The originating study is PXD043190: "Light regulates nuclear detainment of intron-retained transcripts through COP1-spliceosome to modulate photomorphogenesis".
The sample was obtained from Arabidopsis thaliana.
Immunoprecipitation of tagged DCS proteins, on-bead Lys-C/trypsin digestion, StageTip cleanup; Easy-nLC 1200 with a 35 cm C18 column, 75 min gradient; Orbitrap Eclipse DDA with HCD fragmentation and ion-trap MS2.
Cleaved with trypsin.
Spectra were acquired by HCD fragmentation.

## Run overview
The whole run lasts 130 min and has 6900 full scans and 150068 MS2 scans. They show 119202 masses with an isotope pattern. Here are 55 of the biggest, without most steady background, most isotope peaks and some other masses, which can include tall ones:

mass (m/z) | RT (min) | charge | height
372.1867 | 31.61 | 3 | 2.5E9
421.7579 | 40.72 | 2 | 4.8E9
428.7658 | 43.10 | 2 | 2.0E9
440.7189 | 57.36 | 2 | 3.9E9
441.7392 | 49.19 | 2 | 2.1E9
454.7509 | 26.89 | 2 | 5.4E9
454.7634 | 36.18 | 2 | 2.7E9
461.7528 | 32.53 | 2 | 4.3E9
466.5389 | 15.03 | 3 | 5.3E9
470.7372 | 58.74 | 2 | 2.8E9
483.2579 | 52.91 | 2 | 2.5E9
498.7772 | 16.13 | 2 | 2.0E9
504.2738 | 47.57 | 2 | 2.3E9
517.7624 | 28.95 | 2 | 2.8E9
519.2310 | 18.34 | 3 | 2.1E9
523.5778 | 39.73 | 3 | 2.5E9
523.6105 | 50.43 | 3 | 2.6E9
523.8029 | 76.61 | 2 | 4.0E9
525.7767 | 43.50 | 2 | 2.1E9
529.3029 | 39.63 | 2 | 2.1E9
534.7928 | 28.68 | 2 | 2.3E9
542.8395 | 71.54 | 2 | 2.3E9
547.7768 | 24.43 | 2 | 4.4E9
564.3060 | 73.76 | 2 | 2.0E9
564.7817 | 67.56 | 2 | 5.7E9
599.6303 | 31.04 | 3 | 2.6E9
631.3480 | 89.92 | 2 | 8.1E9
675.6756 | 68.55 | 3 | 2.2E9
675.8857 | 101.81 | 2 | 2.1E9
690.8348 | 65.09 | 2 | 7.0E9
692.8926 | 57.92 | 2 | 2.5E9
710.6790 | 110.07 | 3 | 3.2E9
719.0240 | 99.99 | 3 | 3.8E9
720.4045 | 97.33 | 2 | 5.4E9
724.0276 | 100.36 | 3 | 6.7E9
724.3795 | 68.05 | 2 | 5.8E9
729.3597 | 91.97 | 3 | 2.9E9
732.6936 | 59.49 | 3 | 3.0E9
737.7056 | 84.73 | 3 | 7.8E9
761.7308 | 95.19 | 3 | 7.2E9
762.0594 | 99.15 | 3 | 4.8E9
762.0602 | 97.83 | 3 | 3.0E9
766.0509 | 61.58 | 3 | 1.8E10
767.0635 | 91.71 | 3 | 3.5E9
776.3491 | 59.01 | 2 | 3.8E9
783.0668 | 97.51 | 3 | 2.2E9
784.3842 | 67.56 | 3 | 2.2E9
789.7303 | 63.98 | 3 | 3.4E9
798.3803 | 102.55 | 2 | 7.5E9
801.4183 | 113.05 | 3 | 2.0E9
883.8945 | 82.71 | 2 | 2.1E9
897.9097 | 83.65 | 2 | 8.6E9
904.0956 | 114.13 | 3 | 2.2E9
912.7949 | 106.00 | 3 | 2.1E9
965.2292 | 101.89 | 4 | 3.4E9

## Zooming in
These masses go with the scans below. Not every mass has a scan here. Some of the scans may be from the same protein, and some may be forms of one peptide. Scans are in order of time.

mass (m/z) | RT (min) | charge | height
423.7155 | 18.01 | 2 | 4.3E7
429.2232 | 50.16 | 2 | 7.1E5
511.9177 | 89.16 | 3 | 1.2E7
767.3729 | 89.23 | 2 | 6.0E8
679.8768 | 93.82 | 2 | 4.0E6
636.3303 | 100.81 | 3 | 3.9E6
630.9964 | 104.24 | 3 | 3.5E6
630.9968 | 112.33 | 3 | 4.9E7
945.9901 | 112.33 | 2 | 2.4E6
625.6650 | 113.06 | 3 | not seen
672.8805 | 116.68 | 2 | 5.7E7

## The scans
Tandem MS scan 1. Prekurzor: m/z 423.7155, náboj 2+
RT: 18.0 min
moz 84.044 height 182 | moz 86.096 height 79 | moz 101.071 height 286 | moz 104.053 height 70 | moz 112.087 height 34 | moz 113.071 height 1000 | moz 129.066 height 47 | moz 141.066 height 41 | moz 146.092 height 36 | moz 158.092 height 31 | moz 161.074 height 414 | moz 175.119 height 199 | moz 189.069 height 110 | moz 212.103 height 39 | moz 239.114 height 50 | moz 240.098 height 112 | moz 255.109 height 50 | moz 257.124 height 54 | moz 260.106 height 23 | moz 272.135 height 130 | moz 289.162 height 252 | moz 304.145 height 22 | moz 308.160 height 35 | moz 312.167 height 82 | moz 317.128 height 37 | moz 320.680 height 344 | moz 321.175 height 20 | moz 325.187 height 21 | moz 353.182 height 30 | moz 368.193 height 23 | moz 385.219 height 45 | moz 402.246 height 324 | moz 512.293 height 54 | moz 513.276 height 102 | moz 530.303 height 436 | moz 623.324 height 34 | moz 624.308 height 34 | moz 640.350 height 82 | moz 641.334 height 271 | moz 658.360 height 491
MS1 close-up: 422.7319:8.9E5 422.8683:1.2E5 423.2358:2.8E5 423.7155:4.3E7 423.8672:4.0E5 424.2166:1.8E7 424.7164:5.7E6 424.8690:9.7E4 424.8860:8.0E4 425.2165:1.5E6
Assigned peaks:
mz,ion
175.12,y1 +R
289.16,y2 +N
402.25,y3 +L
530.30,y4 +Q
658.36,y5 +Q
189.07,b2 +GM
317.13,b3 +Q
158.09,y1-NH3
272.14,y2-NH3
385.22,y3-NH3
512.29,y4-H2O
513.28,y4-NH3
641.33,y5-NH3
321.18,y5-NH3^2+
161.07,a2
257.12,internal-QQ
260.11,internal-MQ
84.04,immonium Q-NH3
86.10,immonium L/I
101.07,immonium Q
104.05,immonium M
112.09,immonium R-NH3
Proposed peptide: GMQQLNR
ID confidence: secure, 99%

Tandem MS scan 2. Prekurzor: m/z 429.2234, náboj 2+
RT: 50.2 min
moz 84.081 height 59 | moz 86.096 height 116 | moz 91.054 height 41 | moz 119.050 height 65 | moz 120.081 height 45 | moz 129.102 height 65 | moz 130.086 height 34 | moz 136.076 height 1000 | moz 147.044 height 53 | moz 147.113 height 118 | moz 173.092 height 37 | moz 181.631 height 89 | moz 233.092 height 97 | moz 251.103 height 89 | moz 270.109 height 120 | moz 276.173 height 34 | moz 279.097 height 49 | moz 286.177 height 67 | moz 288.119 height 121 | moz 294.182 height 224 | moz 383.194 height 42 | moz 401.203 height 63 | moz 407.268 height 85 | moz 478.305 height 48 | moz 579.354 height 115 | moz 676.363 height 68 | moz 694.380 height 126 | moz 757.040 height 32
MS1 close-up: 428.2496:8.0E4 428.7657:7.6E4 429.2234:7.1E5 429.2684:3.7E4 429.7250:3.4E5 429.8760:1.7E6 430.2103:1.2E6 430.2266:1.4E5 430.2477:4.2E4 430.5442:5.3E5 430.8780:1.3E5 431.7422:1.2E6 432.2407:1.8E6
Assigned peaks:
mz,ion
147.11,y1 +K
294.18,y2 +F
407.27,y3 +L
478.31,y4 +A
579.35,y5 +T
694.38,y6 +D
279.10,b2 +YD
129.10,y1-H2O
130.09,y1-NH3
276.17,y2-H2O
676.36,y6-H2O
251.10,a2
173.09,internal-TA
270.11,internal-DTA-H2O
286.18,internal-TAL
288.12,internal-DTA
401.20,internal-DTAL
84.08,immonium K-NH3
86.10,immonium L/I
120.08,immonium F
136.08,immonium Y
Proposed peptide: YDTALFK
ID confidence: secure, 99%

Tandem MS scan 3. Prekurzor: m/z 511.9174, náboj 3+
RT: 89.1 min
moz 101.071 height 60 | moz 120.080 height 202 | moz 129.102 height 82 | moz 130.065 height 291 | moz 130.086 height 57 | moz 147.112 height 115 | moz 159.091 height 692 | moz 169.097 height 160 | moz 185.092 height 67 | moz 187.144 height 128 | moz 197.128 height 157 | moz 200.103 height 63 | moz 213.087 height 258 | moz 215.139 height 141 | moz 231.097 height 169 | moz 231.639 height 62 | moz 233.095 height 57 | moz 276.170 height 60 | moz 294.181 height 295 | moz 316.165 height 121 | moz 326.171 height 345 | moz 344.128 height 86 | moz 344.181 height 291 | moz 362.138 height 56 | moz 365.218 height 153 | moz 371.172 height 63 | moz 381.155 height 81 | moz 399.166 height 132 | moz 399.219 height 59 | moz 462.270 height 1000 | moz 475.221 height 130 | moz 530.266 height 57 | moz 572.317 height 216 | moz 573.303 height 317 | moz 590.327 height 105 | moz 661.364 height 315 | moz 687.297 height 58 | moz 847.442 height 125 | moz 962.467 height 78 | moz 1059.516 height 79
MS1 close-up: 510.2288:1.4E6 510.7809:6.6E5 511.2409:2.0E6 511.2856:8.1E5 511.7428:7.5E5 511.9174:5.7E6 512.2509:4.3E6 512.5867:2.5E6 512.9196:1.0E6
Assigned peaks:
mz,ion
147.11,y1 +K
294.18,y2 +F
365.22,y3 +A
462.27,y4 +P
231.64,y4^2+
590.33,y5 +Q
661.36,y6 +A
847.44,y7 +W
962.47,y8 +D
1059.52,y9 +P
530.27,y9^2+
215.14,b2 +IT
344.18,b3 +E
475.22,b4 +M
687.30,b6 +PD
129.10,y1-H2O
130.09,y1-NH3
276.17,y2-H2O
573.30,y5-NH3
197.13,b2-H2O
326.17,b3-H2O
187.14,a2
169.10,internal-PA
185.09,internal-PD-CO
200.10,internal-AQ
213.09,internal-PD
231.10,internal-TE
316.17,internal-PAF
344.13,internal-MPD
362.14,internal-TEM
399.17,internal-PDW
101.07,immonium Q
120.08,immonium F
159.09,immonium W
Proposed peptide: ITEMPDWAQPAFK
ID confidence: secure, 99%

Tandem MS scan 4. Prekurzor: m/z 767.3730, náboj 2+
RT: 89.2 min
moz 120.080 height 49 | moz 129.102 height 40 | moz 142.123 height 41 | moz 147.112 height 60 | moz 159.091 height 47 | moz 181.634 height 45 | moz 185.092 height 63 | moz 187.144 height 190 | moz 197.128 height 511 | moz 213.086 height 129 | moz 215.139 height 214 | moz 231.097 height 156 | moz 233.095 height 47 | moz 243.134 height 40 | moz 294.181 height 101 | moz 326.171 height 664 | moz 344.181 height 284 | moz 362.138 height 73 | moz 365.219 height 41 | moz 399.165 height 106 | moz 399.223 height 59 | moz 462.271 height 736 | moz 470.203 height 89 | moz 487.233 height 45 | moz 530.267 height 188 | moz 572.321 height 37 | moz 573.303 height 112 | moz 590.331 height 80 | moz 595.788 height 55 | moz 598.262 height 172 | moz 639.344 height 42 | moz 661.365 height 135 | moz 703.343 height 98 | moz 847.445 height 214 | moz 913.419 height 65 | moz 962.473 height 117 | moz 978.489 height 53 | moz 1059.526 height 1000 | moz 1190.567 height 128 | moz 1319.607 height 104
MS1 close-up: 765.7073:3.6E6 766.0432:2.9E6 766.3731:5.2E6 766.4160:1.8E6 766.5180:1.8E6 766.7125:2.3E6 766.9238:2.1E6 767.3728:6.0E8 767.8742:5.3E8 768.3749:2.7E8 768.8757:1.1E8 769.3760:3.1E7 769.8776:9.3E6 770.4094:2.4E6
The same neutral mass as scan 3, at another charge and at about the same time. Shared peaks include scan 3's y3, y4, y5, y6, y7, y8, y9 and y9^2+.
Assigned peaks:
mz,ion
147.11,y1 +K
294.18,y2 +F
365.22,y3 +A
462.27,y4 +P
590.33,y5 +Q
661.37,y6 +A
847.45,y7 +W
962.47,y8 +D
1059.53,y9 +P
530.27,y9^2+
1190.57,y10 +M
595.79,y10^2+
1319.61,y11 +E
215.14,b2 +IT
344.18,b3 +E
129.10,y1-H2O
573.30,y5-NH3
197.13,b2-H2O
326.17,b3-H2O
187.14,a2
185.09,internal-PD-CO
213.09,internal-PD
231.10,internal-TE
362.14,internal-TEM
399.17,internal-PDW
470.20,internal-PDWA
598.26,internal-PDWAQ
120.08,immonium F
159.09,immonium W
Proposed peptide: ITEMPDWAQPAFK
ID confidence: secure, 99%

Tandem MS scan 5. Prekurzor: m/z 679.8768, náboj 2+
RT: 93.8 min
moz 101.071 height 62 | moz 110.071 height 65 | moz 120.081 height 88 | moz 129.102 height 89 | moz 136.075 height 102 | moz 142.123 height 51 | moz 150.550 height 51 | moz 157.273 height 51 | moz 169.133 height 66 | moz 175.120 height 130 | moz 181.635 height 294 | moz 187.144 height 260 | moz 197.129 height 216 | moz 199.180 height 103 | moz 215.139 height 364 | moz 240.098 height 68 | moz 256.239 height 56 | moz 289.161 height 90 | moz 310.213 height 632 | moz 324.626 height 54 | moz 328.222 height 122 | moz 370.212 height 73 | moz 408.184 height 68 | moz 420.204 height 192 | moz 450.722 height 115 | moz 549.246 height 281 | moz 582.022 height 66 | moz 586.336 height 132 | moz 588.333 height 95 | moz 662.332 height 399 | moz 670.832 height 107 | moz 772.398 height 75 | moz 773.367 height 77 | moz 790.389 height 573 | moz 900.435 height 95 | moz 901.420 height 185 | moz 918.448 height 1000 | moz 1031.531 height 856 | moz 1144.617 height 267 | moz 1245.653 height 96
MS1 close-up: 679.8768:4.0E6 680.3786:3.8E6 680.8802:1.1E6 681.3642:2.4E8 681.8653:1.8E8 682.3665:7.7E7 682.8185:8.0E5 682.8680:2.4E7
Assigned peaks:
mz,ion
175.12,y1 +R
289.16,y2 +N
420.20,y3 +M
549.25,y4 +E
662.33,y5 +L
790.39,y6 +Q
918.45,y7 +Q
1031.53,y8 +L
1144.62,y9 +I
1245.65,y10 +T
215.14,b2 +LT
328.22,b3 +I
773.37,y6-NH3
900.44,y7-H2O
901.42,y7-NH3
450.72,y7-H2O^2+
197.13,b2-H2O
310.21,b3-H2O
187.14,a2
370.21,internal-LQQ
101.07,immonium Q
Proposed peptide: LTILQQLEMNR
ID confidence: secure, 99%

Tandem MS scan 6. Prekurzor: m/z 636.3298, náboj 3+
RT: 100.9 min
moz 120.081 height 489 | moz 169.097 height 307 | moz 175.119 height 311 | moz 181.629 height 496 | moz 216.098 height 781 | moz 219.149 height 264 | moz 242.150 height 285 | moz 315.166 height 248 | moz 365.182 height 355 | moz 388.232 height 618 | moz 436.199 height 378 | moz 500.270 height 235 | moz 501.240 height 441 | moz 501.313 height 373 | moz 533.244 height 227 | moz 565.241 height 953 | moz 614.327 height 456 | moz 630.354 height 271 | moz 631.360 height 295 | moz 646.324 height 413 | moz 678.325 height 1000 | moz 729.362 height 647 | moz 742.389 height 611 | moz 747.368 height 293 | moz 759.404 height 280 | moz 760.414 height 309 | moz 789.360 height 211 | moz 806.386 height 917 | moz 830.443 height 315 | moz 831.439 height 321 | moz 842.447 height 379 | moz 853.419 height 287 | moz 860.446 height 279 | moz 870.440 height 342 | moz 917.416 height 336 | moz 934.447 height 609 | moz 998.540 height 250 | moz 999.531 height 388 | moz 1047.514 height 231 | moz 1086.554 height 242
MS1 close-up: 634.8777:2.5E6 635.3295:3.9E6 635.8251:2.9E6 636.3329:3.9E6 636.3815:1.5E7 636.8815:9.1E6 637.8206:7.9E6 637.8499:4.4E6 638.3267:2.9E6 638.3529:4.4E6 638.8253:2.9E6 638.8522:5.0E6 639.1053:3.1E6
Assigned peaks:
mz,ion
175.12,y1 +R
436.20,y3 +M[+15.9949]N
565.24,y4 +E
678.33,y5 +L
806.39,y6 +Q
934.45,y7 +Q
1047.51,y8 +L
216.10,b2 +TN
315.17,b3 +V
533.24,b5 +AM[+15.9949]
646.32,b6 +L
747.37,b7 +T
860.45,b8 +I
501.24,y4-CH4SO
614.33,y5-CH4SO
742.39,y6-CH4SO
789.36,y6-NH3
870.44,y7-CH4SO
917.42,y7-NH3
729.36,b7-H2O
842.45,b8-H2O
242.15,internal-LQ
Proposed peptide: TNVAM[+15.9949]LTILQQLEM[+15.9949]NR
ID confidence: secure, 99%

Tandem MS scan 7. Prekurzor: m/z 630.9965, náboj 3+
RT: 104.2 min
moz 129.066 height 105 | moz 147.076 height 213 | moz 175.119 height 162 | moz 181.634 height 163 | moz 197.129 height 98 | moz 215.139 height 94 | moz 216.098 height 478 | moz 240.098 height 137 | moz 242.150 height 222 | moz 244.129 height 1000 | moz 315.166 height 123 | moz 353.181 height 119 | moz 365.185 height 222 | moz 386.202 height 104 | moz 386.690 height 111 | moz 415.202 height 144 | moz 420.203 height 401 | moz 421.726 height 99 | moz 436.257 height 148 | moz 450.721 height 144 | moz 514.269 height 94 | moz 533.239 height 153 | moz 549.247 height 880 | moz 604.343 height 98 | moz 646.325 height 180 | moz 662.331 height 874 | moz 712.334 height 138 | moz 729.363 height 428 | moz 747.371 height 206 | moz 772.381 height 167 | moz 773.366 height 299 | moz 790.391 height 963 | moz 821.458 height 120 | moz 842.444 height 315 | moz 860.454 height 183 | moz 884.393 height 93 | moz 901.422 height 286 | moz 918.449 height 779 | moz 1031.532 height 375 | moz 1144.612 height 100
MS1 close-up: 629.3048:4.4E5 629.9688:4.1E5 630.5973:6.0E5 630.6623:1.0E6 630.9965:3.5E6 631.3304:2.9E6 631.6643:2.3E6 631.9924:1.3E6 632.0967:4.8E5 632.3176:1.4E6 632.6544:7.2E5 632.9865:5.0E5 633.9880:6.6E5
Compared with scan 6, this peptide measures about 16.00 Da lighter. The peaks in common include scan 6's b2, b3, b5, b6, b7, b8 and y1. Moved by the same mass: that scan's y3 to 420.20, y4 to 549.25, y5 to 662.33, y6 to 790.39, y7 to 918.45.
Assigned peaks:
mz,ion
175.12,y1 +R
420.20,y3 +MN
549.25,y4 +E
662.33,y5 +L
790.39,y6 +Q
918.45,y7 +Q
1031.53,y8 +L
1144.61,y9 +I
216.10,b2 +TN
315.17,b3 +V
386.20,b4 +A
533.24,b5 +M[+15.9949]
646.33,b6 +L
747.37,b7 +T
860.45,b8 +I
772.38,y6-H2O
773.37,y6-NH3
386.69,y6-H2O^2+
901.42,y7-NH3
450.72,y7-H2O^2+
729.36,b7-H2O
842.44,b8-H2O
197.13,internal-LT-H2O
215.14,internal-LT
242.15,internal-LQ
Proposed peptide: TNVAM[+15.9949]LTILQQLEMNR
ID confidence: secure, 99%

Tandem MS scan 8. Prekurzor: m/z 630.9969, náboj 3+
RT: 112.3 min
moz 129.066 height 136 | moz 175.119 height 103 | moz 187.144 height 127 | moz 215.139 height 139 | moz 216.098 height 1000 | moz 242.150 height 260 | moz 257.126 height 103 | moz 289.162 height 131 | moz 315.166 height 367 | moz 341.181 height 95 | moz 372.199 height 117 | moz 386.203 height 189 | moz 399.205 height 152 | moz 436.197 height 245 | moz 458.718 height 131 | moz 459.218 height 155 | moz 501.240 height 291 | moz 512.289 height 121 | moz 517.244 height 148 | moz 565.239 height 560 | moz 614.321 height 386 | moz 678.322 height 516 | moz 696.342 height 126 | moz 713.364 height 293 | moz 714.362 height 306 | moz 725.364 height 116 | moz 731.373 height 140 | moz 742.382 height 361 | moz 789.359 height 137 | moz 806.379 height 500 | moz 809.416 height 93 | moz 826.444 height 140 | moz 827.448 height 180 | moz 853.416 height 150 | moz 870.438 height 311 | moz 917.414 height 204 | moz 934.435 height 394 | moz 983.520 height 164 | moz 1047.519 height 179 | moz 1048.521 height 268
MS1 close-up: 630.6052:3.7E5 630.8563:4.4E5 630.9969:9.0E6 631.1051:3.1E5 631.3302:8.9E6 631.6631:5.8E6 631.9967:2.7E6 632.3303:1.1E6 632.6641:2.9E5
Same precursor as scan 7, but 8 min later. A modification may sit on another residue here, which would move the fragments between the two sites. The peaks in common include that scan's b2, b3, b4 and y1.
Assigned peaks:
mz,ion
175.12,y1 +R
289.16,y2 +N
436.20,y3 +M[+15.9949]
565.24,y4 +E
678.32,y5 +L
806.38,y6 +Q
934.44,y7 +Q
1047.52,y8 +L
216.10,b2 +TN
315.17,b3 +V
386.20,b4 +A
517.24,b5 +M
731.37,b7 +LT
372.20,y3-CH4SO
501.24,y4-CH4SO
614.32,y5-CH4SO
742.38,y6-CH4SO
789.36,y6-NH3
870.44,y7-CH4SO
917.41,y7-NH3
458.72,y7-H2O^2+
983.52,y8-CH4SO
713.36,b7-H2O
826.44,b8-H2O
187.14,internal-LT-CO
215.14,internal-LT
242.15,internal-LQ
257.13,internal-QQ
Proposed peptide: TNVAMLTILQQLEM[+15.9949]NR
ID confidence: secure, 99%

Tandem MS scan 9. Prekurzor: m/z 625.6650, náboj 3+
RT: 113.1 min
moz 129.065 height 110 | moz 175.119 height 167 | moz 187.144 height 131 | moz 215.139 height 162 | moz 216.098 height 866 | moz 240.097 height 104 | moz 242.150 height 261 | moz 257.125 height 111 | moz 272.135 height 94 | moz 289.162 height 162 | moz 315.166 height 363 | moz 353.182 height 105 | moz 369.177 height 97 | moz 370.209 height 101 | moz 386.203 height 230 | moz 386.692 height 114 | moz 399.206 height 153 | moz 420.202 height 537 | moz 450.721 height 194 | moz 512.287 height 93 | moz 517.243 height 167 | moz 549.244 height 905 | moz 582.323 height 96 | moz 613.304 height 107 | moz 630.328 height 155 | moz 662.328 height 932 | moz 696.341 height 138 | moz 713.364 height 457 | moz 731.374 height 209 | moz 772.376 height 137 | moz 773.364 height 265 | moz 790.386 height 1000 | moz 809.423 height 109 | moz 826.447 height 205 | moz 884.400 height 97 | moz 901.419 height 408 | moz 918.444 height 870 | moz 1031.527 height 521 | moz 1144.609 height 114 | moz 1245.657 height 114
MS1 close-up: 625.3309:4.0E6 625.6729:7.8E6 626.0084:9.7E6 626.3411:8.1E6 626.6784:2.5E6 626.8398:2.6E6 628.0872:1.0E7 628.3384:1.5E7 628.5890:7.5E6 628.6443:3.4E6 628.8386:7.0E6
Relative to scan 7, the neutral mass is about 15.99 Da lighter. Shared peaks include that scan's y1, y3, y4, y5, y6, y7, y8 and y9. Moved by the same mass: that scan's b5 to 517.24, b6 to 630.33, b7 to 731.37.
Assigned peaks:
mz,ion
175.12,y1 +R
289.16,y2 +N
420.20,y3 +M
549.24,y4 +E
662.33,y5 +L
790.39,y6 +Q
918.44,y7 +Q
1031.53,y8 +L
1144.61,y9 +I
1245.66,y10 +T
216.10,b2 +TN
315.17,b3 +V
386.20,b4 +A
517.24,b5 +M
630.33,b6 +L
731.37,b7 +T
272.14,y2-NH3
772.38,y6-H2O
773.36,y6-NH3
386.69,y6-H2O^2+
901.42,y7-NH3
450.72,y7-H2O^2+
369.18,b4-NH3
613.30,b6-NH3
713.36,b7-H2O
826.45,b8-H2O
187.14,internal-LT-CO
215.14,internal-LT
242.15,internal-LQ
257.13,internal-QQ
370.21,internal-LQQ
Proposed peptide: TNVAMLTILQQLEMNR
ID confidence: secure, 99%

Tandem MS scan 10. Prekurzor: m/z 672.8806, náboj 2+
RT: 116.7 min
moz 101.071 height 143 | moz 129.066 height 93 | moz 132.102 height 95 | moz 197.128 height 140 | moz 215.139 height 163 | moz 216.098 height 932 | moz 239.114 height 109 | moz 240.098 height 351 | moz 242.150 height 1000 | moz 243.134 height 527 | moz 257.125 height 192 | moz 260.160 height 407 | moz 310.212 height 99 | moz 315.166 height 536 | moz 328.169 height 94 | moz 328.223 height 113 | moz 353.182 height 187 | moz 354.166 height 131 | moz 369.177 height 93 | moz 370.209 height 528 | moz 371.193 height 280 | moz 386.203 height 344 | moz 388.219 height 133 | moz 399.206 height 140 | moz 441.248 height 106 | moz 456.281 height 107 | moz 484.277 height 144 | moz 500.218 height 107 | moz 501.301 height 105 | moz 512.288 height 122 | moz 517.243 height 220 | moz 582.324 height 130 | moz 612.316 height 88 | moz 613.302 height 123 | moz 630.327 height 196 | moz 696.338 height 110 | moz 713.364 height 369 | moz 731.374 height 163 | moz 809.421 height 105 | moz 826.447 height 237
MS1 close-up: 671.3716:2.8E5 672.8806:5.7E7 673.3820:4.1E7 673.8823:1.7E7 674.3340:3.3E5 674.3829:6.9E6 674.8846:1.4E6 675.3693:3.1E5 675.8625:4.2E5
Compared with scan 9, this peptide measures about 530.23 Da lighter. The peaks in common include that scan's b2, b3, b4, b5, b6 and b7. Shifted by that mass: that scan's y5 to 132.10 (y1 here), y6 to 260.16 (y2 here), y7 to 388.22 (y3 here), y8 to 501.30 (y4 here).
Assigned peaks:
mz,ion
132.10,y1 +L
260.16,y2 +Q
388.22,y3 +Q
501.30,y4 +L
216.10,b2 +TN
315.17,b3 +V
386.20,b4 +A
517.24,b5 +M
630.33,b6 +L
731.37,b7 +T
242.15,y2-H2O
243.13,y2-NH3
370.21,y3-H2O
371.19,y3-NH3
484.28,y4-NH3
369.18,b4-NH3
500.22,b5-NH3
612.32,b6-H2O
613.30,b6-NH3
713.36,b7-H2O
826.45,b8-H2O
197.13,internal-LT-H2O
215.14,internal-LT
257.13,internal-QQ
310.21,internal-LTI-H2O
328.22,internal-LTI
456.28,internal-TILQ
101.07,immonium Q
Proposed peptide: TNVAMLTILQQL
ID confidence: secure, 99%

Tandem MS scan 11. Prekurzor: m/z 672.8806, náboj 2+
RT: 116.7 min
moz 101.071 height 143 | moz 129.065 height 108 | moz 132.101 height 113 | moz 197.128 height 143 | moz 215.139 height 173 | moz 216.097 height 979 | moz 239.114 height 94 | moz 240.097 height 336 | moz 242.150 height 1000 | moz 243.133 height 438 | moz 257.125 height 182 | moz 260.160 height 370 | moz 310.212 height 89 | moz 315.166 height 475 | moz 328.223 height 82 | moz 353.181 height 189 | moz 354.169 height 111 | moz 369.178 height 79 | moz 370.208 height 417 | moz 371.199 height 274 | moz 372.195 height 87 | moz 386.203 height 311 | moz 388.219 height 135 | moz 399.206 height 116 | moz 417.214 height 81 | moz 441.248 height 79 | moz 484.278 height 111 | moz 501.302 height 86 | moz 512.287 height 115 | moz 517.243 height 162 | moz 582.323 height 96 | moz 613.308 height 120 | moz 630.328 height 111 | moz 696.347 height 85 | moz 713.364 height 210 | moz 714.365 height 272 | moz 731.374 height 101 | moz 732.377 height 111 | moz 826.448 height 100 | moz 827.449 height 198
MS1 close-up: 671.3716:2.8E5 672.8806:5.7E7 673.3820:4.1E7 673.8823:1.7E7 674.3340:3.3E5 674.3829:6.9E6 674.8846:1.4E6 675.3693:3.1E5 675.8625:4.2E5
The same precursor as scan 10 and at about the same time. The peaks in common include that scan's b4, b5, b6, b7, y1, y2, y3 and y4.
Assigned peaks:
mz,ion
132.10,y1 +L
260.16,y2 +Q
388.22,y3 +Q
501.30,y4 +L
216.10,b2 +TN
315.17,b3 +V
386.20,b4 +A
517.24,b5 +M
630.33,b6 +L
731.37,b7 +T
242.15,y2-H2O
243.13,y2-NH3
370.21,y3-H2O
484.28,y4-NH3
369.18,b4-NH3
713.36,b7-H2O
826.45,b8-H2O
197.13,internal-LT-H2O
215.14,internal-LT
257.13,internal-QQ
310.21,internal-LTI-H2O
328.22,internal-LTI
417.21,internal-AMLT
101.07,immonium Q
Proposed peptide: TNVAMLTILQQL
ID confidence: secure, 99%

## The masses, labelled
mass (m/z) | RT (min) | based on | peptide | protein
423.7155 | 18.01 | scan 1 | GMQQLNR | BRR2A (or a close relative)
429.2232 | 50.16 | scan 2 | YDTALFK | BRR2A
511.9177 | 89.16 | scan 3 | ITEMPDWAQPAFK | BRR2A
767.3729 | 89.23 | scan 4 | ITEMPDWAQPAFK | BRR2A
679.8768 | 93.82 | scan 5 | LTILQQLEMNR | BRR2A
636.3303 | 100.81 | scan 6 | TNVAM[+15.9949]LTILQQLEM[+15.9949]NR | BRR2A
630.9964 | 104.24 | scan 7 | TNVAM[+15.9949]LTILQQLEMNR | BRR2A
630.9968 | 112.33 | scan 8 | TNVAMLTILQQLEM[+15.9949]NR | BRR2A
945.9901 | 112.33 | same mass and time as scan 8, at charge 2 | TNVAMLTILQQLEM[+15.9949]NR | BRR2A
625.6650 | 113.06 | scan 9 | TNVAMLTILQQLEMNR | BRR2A
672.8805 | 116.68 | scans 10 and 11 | TNVAMLTILQQL | BRR2A

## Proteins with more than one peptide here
- Scans 1, 2, 3, 4, 5, 6, 7, 8, 9, 10 and 11: 6 peptides of DExH-box ATP-dependent RNA helicase DExH12 (BRR2A, Q9SYP1). These scans cover residues 488-507, 513-519 and 534-549 of its 2171 residues. 1 of the peptides could also come from a close relative.